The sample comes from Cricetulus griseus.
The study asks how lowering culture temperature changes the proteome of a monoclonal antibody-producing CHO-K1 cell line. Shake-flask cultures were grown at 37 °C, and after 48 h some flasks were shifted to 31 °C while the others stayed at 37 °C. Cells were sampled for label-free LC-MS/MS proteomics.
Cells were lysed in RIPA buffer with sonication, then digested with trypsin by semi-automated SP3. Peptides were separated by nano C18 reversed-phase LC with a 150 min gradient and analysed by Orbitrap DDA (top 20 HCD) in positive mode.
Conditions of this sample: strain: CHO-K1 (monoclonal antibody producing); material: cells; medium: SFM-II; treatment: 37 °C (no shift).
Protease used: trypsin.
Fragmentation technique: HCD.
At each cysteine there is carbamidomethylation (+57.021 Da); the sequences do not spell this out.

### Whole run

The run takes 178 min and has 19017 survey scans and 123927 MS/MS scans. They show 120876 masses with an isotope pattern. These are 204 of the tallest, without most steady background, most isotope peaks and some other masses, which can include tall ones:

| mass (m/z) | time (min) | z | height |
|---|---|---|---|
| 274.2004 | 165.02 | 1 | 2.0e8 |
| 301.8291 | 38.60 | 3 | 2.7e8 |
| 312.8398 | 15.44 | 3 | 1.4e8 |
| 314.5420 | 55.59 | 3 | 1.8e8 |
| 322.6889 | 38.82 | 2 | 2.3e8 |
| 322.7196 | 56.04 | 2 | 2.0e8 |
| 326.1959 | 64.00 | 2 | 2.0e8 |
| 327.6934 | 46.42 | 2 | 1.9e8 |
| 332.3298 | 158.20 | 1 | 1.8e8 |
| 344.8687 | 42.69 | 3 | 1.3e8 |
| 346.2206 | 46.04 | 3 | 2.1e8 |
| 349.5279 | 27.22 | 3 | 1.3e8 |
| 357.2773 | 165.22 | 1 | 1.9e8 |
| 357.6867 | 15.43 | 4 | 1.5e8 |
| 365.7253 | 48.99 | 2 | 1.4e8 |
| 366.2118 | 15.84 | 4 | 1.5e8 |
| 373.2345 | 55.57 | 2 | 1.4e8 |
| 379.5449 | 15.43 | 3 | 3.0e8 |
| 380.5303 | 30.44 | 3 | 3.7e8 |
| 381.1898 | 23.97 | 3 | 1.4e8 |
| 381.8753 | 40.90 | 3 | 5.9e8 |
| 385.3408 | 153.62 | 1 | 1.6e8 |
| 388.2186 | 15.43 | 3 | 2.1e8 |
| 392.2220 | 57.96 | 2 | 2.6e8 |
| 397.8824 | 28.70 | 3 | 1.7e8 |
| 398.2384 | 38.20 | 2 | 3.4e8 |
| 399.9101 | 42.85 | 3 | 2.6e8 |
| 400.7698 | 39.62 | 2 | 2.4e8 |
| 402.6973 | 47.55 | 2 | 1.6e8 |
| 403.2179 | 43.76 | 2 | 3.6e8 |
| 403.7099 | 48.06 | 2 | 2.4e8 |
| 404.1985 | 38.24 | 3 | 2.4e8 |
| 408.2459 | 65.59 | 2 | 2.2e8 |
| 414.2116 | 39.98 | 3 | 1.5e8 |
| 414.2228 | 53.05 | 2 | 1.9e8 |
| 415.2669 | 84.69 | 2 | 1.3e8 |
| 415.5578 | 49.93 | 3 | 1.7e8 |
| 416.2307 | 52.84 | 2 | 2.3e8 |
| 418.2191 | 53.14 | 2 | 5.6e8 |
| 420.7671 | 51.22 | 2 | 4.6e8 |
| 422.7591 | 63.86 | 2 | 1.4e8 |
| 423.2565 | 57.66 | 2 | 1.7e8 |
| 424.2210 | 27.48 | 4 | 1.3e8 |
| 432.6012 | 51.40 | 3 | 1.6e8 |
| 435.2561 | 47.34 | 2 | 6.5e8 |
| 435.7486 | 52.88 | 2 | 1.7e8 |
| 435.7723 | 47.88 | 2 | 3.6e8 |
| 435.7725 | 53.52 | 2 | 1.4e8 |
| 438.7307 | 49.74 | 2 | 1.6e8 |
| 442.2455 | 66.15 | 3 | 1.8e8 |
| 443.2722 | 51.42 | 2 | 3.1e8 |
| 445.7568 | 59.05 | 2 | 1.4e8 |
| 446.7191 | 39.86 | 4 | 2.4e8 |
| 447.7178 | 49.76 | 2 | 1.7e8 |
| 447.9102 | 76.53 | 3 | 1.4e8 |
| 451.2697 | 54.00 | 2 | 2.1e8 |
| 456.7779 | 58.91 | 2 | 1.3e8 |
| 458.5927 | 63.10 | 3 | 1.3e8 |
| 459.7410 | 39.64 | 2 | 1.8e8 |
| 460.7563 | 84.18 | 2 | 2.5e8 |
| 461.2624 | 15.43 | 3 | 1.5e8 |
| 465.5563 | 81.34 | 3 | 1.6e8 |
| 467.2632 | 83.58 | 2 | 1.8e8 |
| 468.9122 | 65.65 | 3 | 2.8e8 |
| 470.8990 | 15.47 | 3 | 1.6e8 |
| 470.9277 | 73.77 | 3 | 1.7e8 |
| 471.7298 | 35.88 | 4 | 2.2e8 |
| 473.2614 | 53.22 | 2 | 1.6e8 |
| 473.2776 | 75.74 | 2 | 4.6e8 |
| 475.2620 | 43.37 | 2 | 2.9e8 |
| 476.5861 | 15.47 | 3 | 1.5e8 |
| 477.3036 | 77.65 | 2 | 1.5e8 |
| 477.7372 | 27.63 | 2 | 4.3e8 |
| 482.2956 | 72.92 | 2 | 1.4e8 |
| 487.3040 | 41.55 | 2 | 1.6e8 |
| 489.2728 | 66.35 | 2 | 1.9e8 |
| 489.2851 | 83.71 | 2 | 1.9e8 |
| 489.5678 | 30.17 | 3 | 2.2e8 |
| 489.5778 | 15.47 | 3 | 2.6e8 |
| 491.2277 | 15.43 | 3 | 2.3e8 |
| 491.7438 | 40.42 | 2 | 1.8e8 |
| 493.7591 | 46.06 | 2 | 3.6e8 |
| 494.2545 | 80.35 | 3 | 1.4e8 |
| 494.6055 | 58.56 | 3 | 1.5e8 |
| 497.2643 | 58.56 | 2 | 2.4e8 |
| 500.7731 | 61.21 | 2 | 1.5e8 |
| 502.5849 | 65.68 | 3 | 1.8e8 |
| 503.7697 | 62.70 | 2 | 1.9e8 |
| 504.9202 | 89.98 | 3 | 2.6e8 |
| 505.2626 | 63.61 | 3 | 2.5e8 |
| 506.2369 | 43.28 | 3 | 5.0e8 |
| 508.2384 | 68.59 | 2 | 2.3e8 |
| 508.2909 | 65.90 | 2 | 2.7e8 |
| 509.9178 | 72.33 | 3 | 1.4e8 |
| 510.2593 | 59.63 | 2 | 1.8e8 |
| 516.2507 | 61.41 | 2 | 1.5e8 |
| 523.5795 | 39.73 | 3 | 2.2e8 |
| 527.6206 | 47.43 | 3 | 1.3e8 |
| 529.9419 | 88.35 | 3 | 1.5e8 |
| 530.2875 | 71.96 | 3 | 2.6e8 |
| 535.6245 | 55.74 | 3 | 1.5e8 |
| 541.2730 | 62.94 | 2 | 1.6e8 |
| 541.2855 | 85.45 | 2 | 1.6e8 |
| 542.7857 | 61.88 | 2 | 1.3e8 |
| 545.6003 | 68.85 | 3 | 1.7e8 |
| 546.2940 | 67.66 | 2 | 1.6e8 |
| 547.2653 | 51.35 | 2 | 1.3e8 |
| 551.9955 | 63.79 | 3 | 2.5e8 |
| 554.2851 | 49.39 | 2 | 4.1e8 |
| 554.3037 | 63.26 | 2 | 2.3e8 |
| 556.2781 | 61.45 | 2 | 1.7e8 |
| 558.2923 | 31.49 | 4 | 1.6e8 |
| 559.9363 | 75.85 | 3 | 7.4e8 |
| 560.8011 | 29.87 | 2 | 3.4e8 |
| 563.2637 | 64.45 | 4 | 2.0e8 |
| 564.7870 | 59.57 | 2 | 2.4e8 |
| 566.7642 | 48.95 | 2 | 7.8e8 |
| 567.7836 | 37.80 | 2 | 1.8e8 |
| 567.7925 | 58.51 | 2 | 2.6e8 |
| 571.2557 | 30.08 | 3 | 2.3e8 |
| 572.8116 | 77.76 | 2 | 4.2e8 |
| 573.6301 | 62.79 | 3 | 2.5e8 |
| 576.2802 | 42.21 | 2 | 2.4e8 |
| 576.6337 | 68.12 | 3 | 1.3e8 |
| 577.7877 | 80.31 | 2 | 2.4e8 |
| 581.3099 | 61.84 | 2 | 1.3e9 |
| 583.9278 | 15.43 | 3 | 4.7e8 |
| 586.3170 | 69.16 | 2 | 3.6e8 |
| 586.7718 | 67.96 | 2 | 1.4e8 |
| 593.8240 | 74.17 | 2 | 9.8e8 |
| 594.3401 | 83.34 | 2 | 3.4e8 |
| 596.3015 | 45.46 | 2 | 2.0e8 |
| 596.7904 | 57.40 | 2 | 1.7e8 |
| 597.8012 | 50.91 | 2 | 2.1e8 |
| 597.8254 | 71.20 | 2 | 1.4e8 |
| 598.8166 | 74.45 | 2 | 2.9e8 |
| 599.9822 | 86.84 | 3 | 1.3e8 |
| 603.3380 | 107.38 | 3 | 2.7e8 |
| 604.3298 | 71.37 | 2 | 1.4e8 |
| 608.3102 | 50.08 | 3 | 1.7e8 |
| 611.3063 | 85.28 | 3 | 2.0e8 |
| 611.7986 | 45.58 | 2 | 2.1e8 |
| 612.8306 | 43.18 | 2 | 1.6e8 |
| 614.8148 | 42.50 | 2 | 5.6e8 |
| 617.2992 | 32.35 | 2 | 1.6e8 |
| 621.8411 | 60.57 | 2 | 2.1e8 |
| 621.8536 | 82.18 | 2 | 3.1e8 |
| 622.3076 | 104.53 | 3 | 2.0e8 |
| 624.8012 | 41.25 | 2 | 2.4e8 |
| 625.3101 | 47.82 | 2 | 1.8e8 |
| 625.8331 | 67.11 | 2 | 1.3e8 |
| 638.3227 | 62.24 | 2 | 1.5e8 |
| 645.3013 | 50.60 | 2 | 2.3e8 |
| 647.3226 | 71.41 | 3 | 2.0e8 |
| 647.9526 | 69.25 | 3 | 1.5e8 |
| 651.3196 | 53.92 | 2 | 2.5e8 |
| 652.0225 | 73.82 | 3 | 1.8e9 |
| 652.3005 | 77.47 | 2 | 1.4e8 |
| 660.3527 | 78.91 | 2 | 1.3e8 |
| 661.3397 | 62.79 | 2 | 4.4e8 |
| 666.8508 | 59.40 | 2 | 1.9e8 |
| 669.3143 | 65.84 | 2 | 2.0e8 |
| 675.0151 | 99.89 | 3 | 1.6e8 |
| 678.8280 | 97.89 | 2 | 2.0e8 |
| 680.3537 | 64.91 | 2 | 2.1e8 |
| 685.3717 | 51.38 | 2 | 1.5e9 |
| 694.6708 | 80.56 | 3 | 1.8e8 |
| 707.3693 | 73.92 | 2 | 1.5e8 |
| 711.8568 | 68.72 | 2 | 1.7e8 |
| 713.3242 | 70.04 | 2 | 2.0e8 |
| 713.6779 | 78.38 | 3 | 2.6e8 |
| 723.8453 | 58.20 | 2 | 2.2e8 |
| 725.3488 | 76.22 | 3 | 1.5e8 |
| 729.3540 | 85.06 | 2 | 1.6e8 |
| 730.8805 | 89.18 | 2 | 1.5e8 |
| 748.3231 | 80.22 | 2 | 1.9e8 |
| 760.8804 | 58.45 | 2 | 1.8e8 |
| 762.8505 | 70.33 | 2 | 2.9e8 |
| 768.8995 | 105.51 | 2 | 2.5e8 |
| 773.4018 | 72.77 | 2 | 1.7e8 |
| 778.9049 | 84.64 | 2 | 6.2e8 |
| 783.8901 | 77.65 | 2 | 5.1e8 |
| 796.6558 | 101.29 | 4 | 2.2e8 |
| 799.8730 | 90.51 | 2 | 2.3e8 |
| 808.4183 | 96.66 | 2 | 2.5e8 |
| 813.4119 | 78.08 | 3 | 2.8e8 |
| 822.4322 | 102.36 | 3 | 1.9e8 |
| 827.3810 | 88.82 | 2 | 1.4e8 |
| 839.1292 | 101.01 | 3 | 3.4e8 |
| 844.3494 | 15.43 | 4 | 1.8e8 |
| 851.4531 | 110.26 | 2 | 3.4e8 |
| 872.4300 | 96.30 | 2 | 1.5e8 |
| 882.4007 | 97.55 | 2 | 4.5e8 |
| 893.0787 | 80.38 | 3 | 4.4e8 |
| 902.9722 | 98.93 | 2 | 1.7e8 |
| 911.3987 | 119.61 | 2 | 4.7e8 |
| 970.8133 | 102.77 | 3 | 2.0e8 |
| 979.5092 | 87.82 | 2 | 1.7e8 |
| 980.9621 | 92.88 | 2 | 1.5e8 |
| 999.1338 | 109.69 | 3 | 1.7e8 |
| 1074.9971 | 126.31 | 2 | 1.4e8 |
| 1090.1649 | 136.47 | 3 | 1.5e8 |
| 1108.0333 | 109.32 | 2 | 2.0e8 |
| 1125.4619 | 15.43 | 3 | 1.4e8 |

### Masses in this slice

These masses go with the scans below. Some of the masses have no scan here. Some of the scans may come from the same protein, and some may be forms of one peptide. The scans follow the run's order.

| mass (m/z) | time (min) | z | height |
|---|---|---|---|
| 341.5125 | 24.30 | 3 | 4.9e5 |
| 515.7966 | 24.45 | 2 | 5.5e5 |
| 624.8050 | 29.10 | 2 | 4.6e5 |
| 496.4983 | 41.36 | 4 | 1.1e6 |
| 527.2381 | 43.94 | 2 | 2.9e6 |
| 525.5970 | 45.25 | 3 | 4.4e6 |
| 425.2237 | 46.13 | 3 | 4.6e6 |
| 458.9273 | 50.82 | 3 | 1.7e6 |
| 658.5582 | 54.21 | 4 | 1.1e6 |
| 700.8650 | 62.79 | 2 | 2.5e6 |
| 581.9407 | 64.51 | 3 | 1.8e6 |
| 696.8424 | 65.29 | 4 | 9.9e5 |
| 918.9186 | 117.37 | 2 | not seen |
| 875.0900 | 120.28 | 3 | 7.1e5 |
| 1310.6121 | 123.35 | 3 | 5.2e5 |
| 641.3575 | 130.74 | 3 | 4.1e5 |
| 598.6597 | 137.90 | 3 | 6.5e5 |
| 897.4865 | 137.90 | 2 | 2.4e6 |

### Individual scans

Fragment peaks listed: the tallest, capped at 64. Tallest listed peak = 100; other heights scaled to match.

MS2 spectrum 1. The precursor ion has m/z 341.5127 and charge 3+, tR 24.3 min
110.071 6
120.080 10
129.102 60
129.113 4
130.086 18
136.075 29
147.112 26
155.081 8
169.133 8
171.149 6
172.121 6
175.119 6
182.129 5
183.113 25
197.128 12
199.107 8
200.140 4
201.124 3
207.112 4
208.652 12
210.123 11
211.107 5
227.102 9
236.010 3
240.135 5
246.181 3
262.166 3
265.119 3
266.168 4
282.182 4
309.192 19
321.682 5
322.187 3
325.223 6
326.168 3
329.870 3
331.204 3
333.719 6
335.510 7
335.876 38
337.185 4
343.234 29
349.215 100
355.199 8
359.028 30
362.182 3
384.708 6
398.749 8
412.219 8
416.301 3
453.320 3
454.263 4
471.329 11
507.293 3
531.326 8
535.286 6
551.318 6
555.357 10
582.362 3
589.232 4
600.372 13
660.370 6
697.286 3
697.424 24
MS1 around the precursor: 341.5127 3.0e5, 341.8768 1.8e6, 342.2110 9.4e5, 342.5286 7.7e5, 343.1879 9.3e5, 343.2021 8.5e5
Matches:
* QAYEDLRK: very strong
From: Structural maintenance of chromosomes protein (Smc4, A0A8C2MZE3)
Peak annotations: y1 147.112, y3 416.301, y3^2 208.652, y4 531.326, y4^2 266.168, y5 660.370, y6^2 412.219, y1-H2O 129.102, y1-NH3 130.086, y3-NH3^2 200.140, y5-H2O^2 321.682, b5-H2O 589.232, prec-H2O^3 335.510, imm. R 129.113, imm. Y 136.075
Looks chimeric with: QVVPEKPVK [z=3] - y2 246.181, y3 343.234, y4 471.329, y5 600.372, y6 697.424

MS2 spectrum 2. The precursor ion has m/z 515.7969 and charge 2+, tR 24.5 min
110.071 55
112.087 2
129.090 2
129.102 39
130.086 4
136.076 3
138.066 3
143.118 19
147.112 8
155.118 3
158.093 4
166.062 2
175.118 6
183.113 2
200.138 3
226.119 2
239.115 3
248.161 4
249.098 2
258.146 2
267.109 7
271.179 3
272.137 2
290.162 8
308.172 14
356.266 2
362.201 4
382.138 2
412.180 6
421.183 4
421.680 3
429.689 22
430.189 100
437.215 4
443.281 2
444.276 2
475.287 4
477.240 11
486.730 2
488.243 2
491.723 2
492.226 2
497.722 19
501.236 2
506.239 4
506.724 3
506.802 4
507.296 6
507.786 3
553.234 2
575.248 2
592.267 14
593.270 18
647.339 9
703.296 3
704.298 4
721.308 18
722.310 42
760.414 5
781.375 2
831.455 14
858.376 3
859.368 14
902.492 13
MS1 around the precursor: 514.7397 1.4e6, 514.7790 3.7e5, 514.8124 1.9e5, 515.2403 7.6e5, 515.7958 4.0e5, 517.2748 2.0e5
Matches:
* KAAIGDINTK: strong
From: Structural maintenance of chromosomes protein (Smc4, A0A8C2MZE3)
Peak annotations: y1 147.112, y2 248.161, y3 362.201, y4 475.287, y6 647.339, y7 760.414, y8 831.455, y9 902.492, b2 200.138, b3 271.179, y1-H2O 129.102, y1-NH3 130.086, b2-NH3 183.113, prec-H2O^2 506.802

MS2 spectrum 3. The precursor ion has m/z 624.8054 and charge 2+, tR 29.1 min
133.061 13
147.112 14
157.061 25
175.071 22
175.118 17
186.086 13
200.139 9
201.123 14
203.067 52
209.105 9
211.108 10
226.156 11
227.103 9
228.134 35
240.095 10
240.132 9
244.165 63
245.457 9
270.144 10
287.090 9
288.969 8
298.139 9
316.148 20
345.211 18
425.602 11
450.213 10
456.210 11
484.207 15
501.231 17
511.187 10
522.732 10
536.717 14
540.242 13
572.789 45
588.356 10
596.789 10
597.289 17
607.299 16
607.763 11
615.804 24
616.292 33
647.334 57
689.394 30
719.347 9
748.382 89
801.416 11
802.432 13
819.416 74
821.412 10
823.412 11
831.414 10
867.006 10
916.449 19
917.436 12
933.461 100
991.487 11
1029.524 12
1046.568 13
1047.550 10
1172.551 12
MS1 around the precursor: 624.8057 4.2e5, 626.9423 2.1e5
Matches:
* SDLNATTNSTPK: very strong
From: Jupiter microtubule associated homolog 2 isoform X2 (Jpt2, A0A8C2MYN5)
Peak annotations: y1 147.112, y2 244.165, y3 345.211, y6 647.334, y7 748.382, y8 819.416, y9 933.461, b2 203.067, b3 316.148, b5 501.231, y2-H2O 226.156, y8-H2O 801.416, y9-NH3 916.449, y10-NH3 1029.524, b3-H2O 298.139, b5-NH3 484.207, a2 175.071, prec-H2O^2 615.804, prec-NH3^2 616.292, internal NA 186.086, internal LN-CO 200.139, internal LN 228.134

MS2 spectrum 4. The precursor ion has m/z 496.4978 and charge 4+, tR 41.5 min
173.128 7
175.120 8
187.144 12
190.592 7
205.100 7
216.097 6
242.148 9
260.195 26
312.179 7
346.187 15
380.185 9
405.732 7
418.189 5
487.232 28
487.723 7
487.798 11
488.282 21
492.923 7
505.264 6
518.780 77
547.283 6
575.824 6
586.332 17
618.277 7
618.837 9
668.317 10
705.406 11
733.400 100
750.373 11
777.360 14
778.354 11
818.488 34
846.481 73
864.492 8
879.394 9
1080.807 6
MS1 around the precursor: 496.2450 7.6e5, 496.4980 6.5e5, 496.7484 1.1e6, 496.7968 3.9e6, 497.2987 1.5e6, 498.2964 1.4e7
Matches:
* TTNTAEESLPEIQKEHR: strong
From: Structural maintenance of chromosomes protein (Smc4, A0A8C2MZE3)
Peak annotations: y1 175.120, y2 312.179, y6^2 405.732, y8^2 518.780, y8^3 346.187, y10^2 618.837, b4 418.189, b6 618.277

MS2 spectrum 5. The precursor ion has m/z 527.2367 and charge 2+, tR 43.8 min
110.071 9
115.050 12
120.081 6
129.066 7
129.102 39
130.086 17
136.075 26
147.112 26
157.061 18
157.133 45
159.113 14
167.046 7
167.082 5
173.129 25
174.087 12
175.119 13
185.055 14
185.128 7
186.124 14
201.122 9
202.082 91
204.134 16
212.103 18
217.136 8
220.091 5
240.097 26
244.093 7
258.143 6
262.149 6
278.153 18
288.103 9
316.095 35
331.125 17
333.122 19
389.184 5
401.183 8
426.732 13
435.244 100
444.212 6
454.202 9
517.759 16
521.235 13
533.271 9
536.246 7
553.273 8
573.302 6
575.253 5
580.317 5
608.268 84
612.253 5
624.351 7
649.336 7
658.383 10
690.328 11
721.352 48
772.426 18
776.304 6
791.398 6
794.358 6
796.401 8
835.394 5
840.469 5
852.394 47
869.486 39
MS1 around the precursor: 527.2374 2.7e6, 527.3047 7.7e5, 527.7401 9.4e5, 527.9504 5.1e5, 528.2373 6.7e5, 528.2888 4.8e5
Matches:
* SNMLSNEMK: very strong
From: Structural maintenance of chromosomes protein (Smc4, A0A8C2MZE3)
Peak annotations: y1 147.112, y2 278.153, y4 521.235, y5 608.268, y6 721.352, y7 852.394, b2 202.082, b3 333.122, y1-H2O 129.102, y1-NH3 130.086, y3-H2O 389.184, b2-NH3 185.055, b3-NH3 316.095, a2 174.087, internal SNE 331.125

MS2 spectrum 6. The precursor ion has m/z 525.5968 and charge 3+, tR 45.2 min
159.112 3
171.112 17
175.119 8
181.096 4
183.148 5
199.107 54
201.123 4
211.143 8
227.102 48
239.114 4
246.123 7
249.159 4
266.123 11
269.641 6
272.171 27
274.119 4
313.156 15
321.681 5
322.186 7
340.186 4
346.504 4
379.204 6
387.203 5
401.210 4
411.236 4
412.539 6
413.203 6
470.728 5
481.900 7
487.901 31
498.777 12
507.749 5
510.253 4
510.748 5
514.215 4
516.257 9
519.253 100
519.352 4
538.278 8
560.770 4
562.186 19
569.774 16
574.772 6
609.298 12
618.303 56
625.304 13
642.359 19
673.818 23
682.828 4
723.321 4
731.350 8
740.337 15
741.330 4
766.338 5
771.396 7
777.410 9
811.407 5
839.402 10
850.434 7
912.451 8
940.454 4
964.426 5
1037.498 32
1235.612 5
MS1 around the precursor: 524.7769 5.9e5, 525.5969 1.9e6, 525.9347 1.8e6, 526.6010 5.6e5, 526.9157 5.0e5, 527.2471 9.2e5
Matches:
* IPEPTPTVDSHEPR: very strong
From: Jupiter microtubule associated homolog 2 isoform X2 (Jpt2, A0A8C2MYN5)
Peak annotations: y1 175.119, y2 272.171, y3 401.210, y4^2 269.641, y5 625.304, y5^2 313.156, y6 740.337, y7 839.402, y8 940.454, y8^2 470.728, y9^2 519.253, y10^2 569.774, y11 1235.612, y11^2 618.303, y11^3 412.539, y12^2 682.828, y13^2 731.350, y13^3 487.901, b2 211.143, b3 340.186, b5 538.278, b10 1037.498, y9-H2O^2 510.253, y9-NH3^2 510.748, y10-H2O^2 560.770, y11-H2O^2 609.298, y12-H2O^2 673.818, a2 183.148, internal PT-CO 171.112, internal PT-H2O 181.096, internal PT 199.107, internal TV 201.123, internal PE 227.102, internal PTVD 413.203

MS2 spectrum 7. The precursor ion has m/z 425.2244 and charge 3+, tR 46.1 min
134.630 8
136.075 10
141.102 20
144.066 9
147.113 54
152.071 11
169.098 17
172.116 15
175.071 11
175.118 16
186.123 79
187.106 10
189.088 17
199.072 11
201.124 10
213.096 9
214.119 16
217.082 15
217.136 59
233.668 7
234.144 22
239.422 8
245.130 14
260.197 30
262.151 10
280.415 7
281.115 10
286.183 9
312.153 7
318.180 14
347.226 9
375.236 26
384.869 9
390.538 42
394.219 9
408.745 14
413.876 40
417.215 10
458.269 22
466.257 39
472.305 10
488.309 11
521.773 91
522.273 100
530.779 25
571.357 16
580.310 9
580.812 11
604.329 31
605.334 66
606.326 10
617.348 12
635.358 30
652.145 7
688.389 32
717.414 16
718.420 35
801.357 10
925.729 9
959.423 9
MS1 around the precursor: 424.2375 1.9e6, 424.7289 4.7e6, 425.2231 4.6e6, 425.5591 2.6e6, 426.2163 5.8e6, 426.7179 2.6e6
Matches:
* NVEDKAEEVIK: very strong
From: Structural maintenance of chromosomes protein (Smc4, A0A8C2MZE3)
Peak annotations: y1 147.113, y2 260.197, y4 488.309, y5 617.348, y6 688.389, y7^2 408.745, y8^2 466.257, y9^2 530.779, y10^2 580.310, b2 214.119, y9-H2O^2 521.773, y9-NH3^2 522.273, a2 186.123, y10^2 13C 580.812

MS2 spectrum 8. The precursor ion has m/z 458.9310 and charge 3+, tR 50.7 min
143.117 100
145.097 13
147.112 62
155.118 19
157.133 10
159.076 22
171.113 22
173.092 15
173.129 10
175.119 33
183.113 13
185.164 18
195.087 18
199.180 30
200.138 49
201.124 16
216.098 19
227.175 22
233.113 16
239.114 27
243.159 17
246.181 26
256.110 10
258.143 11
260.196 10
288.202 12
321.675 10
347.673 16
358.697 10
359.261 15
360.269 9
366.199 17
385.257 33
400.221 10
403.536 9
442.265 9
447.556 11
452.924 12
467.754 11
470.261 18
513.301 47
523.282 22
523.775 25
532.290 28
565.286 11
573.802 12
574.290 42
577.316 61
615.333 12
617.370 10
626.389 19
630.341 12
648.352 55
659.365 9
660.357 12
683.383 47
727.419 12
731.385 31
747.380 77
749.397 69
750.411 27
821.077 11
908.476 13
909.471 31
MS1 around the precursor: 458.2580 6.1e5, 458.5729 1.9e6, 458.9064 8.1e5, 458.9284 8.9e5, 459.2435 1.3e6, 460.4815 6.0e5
Matches:
* AKEALITASETLK: very strong
From: Structural maintenance of chromosomes protein (Smc4, A0A8C2MZE3)
Peak annotations: y1 147.112, y2 260.196, y5 577.316, y6 648.352, y7 749.397, b2 200.138, b4 400.221, b5 513.301, b6 626.389, y6-H2O 630.341, y7-H2O 731.385, y7-H2O^2 366.199, b2-NH3 183.113, prec-H2O^3 452.924, internal KEAL 442.265

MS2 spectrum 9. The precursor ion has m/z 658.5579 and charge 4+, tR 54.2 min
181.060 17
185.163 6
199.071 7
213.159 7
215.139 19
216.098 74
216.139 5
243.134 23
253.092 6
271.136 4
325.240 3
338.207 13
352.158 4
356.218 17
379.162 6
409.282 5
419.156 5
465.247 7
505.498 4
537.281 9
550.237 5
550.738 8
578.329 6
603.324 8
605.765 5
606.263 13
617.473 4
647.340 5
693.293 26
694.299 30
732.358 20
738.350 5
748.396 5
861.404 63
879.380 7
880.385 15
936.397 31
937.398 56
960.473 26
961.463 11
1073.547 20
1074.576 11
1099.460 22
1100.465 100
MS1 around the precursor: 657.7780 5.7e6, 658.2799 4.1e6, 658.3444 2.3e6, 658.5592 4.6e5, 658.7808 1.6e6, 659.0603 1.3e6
Matches:
* DHVLLCEGEDSKSDLNATTNSTPK: strong
From: Jupiter microtubule associated homolog 2 isoform X2 (Jpt2, A0A8C2MYN5)
Peak annotations: y6 647.340, y7 748.396, y14^2 732.358, b2 253.092, b3 352.158, b4 465.247, b5 578.329, b6 738.350
Looks chimeric with: EILVEESNVQR [z=2] - b2 243.134, b3 356.218, y5 603.324, y7 861.404, y8 960.473

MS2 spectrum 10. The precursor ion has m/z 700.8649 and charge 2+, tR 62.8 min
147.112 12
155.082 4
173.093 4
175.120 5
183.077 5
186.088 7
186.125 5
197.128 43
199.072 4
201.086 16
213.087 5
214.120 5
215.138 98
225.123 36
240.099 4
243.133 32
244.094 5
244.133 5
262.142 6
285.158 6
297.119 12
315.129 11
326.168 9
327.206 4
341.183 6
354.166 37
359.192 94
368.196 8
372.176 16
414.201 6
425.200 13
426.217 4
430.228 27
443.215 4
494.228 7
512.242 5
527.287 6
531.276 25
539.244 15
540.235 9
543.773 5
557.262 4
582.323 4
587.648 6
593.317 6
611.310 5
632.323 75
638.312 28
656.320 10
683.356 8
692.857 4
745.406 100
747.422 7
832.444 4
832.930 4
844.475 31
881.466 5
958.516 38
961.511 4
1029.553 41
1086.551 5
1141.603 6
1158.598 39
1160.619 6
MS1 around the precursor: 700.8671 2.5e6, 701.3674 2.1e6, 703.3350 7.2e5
Matches:
* ELEANVITTAPDK: very strong
From: Structural maintenance of chromosomes protein (Smc4, A0A8C2MZE3)
Peak annotations: y1 147.112, y2 262.142, y3 359.192, y4 430.228, y5 531.276, y6 632.323, y7 745.406, y8 844.475, y9 958.516, y10 1029.553, y11 1158.598, b2 243.133, b3 372.176, b4 443.215, b6 656.320, y3-H2O 341.183, b2-H2O 225.123, b3-H2O 354.166, b4-H2O 425.200, b5-H2O 539.244, b6-H2O 638.312, a2 215.138, internal TA-H2O 155.082, internal TA 173.093, internal EA-H2O 183.077, internal AN 186.088, internal NV-CO 186.125, internal EA 201.086, internal PD 213.087, internal NV 214.120, internal EAN-H2O 297.119, internal EAN 315.129

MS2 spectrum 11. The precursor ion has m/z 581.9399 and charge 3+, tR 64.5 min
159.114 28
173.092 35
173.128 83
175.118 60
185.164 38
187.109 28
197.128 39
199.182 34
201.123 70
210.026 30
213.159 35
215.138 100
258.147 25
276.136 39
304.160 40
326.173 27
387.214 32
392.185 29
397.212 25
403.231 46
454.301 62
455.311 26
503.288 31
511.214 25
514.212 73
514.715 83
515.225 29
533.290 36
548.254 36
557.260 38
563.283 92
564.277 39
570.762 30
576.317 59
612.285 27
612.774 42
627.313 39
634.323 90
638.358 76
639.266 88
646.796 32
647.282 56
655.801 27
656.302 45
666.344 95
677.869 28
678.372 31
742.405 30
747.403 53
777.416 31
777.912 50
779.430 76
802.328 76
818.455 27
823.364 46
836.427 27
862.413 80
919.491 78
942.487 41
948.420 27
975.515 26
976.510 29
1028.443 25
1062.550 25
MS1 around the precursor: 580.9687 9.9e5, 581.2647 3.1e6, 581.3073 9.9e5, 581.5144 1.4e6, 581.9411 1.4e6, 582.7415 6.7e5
Matches:
* NHVCQYYIYDLQK: very strong
From: Structural maintenance of chromosomes protein (Smc4, A0A8C2MZE3)
Peak annotations: y4 503.288, y5 666.344, y6 779.430, y7 942.487, b4 511.214, b5 639.266, b6 802.328, y2-NH3 258.147

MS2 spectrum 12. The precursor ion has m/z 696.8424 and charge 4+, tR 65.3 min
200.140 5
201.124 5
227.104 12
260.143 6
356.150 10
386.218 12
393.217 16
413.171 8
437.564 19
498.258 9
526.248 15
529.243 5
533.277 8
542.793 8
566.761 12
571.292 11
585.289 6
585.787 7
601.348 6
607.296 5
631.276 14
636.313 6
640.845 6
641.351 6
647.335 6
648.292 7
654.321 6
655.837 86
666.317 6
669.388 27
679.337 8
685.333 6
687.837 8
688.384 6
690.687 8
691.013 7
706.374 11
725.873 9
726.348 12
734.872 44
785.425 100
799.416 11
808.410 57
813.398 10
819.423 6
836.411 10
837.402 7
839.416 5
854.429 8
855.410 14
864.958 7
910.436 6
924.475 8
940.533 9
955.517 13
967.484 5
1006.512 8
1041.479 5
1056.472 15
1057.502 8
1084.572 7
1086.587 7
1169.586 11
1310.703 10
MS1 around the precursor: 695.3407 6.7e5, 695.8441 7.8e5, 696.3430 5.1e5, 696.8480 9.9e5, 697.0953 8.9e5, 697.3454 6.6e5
Matches:
* AMKPPGGESSNLFGTPEEGIPSSKPNR: strong
From: Jupiter microtubule associated homolog 2 isoform X2 (Jpt2, A0A8C2MYN5)
Peak annotations: y3 386.218, y5 601.348, y6 688.384, y7 785.425, y7^2 393.217, y9 955.517, y10 1084.572, y10^2 542.793, y12^2 655.837, y12^3 437.564, y13^2 706.374, y14^2 734.872, y15^2 808.410, y16^2 864.958, b9 855.410, b11 1056.472, b12^2 585.289, y12-NH3^2 647.335, y14-H2O^2 725.873, y14-NH3^2 726.348, y15-H2O^2 799.416, b9-H2O 837.402, internal PE 227.104, internal MK 260.143, internal PEE 356.150, internal PEEG 413.171, b12^2 13C 585.787

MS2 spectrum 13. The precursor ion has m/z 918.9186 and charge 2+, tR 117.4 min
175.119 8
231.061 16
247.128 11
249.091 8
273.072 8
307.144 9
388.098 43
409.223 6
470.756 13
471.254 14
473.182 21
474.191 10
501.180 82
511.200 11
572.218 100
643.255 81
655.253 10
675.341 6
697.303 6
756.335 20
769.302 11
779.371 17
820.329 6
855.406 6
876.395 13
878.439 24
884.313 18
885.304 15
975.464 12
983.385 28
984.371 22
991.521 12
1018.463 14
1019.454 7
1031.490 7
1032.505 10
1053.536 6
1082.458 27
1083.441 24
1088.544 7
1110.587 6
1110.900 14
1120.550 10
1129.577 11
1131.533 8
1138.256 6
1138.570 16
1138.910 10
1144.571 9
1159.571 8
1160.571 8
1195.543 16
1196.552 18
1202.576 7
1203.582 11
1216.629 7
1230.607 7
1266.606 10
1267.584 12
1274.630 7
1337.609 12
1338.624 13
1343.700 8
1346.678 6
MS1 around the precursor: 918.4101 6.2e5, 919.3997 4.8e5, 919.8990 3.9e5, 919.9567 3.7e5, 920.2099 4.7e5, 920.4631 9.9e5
Matches: unidentified

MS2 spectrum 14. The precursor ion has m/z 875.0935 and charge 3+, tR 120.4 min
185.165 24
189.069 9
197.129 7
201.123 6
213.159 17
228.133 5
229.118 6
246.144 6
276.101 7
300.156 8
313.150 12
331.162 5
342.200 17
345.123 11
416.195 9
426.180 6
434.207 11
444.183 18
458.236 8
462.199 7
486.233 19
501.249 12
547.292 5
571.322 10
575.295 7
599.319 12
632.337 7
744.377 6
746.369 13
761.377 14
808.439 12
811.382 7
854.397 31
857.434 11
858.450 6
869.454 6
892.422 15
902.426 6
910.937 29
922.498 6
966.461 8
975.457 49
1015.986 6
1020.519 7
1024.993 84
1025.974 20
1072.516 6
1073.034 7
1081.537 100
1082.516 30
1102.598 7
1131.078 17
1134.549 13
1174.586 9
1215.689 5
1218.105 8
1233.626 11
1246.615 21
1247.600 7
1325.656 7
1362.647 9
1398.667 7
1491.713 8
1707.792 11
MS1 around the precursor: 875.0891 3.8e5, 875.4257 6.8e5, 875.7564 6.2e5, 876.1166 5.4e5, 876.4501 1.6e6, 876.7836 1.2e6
Matches:
* MGSSVIVEISEEEVNKMESQLER: strong
From: Structural maintenance of chromosomes protein (Smc4, A0A8C2MZE3)
Peak annotations: y5 632.337, y6 761.377, y7 892.422, y8 1020.519, y9 1134.549, y10 1233.626, y12 1491.713, y12^2 746.369, y14 1707.792, y14^2 854.397, y15^2 910.937, y16^2 975.457, y17^2 1024.993, y18^2 1081.537, y19^2 1131.078, y20^2 1174.586, y21^2 1218.105, y22^2 1246.615, b2 189.069, b3 276.101, b5 462.199, y15-NH3^2 902.426, y16-H2O^2 966.461, y17-H2O^2 1015.986, y18-NH3^2 1073.034, b4-H2O 345.123, b16-H2O^2 857.434, a5 434.207, internal VI-CO 185.165, internal IS 201.123, internal VI 213.159, internal VE 229.118, internal GSSV 331.162, internal IVE 342.200

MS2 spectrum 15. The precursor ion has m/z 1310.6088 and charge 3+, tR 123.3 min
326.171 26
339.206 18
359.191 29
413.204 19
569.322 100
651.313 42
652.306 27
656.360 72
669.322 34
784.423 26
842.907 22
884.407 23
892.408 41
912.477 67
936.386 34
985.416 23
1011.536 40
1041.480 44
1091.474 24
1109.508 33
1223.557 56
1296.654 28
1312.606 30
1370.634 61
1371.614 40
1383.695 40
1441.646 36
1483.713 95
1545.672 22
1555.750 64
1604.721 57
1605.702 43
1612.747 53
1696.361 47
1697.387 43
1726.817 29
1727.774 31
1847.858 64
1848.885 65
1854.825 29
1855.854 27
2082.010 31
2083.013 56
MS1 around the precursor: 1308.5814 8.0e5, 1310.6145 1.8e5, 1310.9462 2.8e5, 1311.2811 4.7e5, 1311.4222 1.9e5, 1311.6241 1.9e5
Matches: no reliable match

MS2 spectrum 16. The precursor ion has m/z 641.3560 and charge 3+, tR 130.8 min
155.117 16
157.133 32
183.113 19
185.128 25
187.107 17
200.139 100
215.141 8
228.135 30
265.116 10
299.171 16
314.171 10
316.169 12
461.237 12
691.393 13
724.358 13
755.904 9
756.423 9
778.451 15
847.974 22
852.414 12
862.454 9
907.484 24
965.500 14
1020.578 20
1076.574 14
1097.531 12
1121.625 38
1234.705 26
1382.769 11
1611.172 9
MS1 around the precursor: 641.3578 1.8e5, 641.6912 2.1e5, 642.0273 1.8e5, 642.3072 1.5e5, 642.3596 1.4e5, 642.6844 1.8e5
Matches:
* NIAIEFLTLENEIFKK: very strong
From: Structural maintenance of chromosomes protein (Smc4, A0A8C2MZE3)
Peak annotations: y6 778.451, y7 907.484, y8 1020.578, y9 1121.625, y10 1234.705, y11^2 691.393, y12^2 755.904, y14^2 847.974, b2 228.135, b3 299.171, a2 200.139, internal IA-CO 157.133, internal IA 185.128, internal LT 215.141, internal AIE 314.171, internal AIEF 461.237

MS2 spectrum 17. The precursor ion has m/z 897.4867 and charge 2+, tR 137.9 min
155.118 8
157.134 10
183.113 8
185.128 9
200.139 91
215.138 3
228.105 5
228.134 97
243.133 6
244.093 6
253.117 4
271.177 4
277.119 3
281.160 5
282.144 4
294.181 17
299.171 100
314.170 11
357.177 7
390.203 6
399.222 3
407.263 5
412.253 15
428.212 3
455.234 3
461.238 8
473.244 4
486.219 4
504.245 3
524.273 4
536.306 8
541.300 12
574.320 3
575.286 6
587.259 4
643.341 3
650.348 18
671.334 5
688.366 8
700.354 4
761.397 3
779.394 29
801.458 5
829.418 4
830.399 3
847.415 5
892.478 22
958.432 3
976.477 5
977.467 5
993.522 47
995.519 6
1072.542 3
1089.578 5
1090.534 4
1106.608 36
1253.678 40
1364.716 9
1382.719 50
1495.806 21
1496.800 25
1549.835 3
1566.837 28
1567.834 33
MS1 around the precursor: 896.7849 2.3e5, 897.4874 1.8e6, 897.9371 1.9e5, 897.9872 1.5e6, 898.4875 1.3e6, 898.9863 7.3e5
Compared with scan 16, the neutral mass is about 128.09 Da lighter. Recurring here: scan 16's b2 and b3. Moved by the same mass: scan 16's y6 to 650.348 (y5 here), y7 to 779.394 (y6 here), y8 to 892.478 (y7 here), y9 to 993.522 (y8 here), y10 to 1106.608 (y9 here).
Matches:
* NIAIEFLTLENEIFK: very strong
From: Structural maintenance of chromosomes protein (Smc4, A0A8C2MZE3)
Peak annotations: y2 294.181, y3 407.263, y4 536.306, y5 650.348, y6 779.394, y7 892.478, y8 993.522, y9 1106.608, y10 1253.678, y11 1382.719, y12 1495.806, y13 1566.837, b2 228.134, b3 299.171, b4 412.253, b5 541.300, b6 688.366, b7 801.458, y9-NH3 1089.578, y11-H2O 1364.716, b3-H2O 281.160, b3-NH3 282.144, b5-NH3 524.273, b6-NH3 671.334, a2 200.139, a3 271.177, internal IA-CO 157.134, internal IA 185.128, internal LT 215.138, internal IE 243.133, internal EN 244.093, internal EF 277.119, internal AIE 314.170, internal LEN 357.177, internal IEF 390.203, internal AIEF 461.238, internal LENE 486.219, internal NEIF 504.245, y12 13C 1496.800, y13 13C 1567.834

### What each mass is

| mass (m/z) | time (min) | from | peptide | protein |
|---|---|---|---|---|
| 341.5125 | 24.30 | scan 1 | QAYEDLRK | Smc4 |
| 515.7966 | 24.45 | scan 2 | KAAIGDINTK | Smc4 |
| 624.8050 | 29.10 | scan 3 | SDLNATTNSTPK | Jpt2 |
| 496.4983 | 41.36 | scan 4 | TTNTAEESLPEIQKEHR | Smc4 |
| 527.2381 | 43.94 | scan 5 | SNMLSNEMK | Smc4 |
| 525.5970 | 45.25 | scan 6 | IPEPTPTVDSHEPR | Jpt2 |
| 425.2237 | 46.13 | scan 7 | NVEDKAEEVIK | Smc4 |
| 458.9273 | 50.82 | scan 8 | AKEALITASETLK | Smc4 |
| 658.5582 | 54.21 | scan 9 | DHVLLCEGEDSKSDLNATTNSTPK | Jpt2 |
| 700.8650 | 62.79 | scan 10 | ELEANVITTAPDK | Smc4 |
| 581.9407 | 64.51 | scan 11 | NHVCQYYIYDLQK | Smc4 |
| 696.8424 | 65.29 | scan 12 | AMKPPGGESSNLFGTPEEGIPSSKPNR | Jpt2 |
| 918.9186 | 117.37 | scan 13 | not assigned | - |
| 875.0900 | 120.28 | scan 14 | MGSSVIVEISEEEVNKMESQLER | Smc4 |
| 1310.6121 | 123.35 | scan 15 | not assigned | - |
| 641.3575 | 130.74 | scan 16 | NIAIEFLTLENEIFKK | Smc4 |
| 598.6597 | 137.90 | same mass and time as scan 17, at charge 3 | NIAIEFLTLENEIFK | Smc4 |
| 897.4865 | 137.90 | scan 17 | NIAIEFLTLENEIFK | Smc4 |

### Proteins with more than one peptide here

- Scans 1, 2, 4, 5, 7, 8, 10, 11, 14, 16 and 17: 11 peptides of Structural maintenance of chromosomes protein (Smc4, A0A8C2MZE3). These scans cover residues 301-316, 318-330, 353-361, 521-533, 536-545, 761-783, 839-851, 962-989 and 1120-1127 of its 1286 residues.
- Scans 3, 6, 9 and 12: 4 peptides of Jupiter microtubule associated homolog 2 isoform X2 (Jpt2, A0A8C2MYN5). These scans cover residues 16-42, 113-136 and 153-166 of its 190 residues.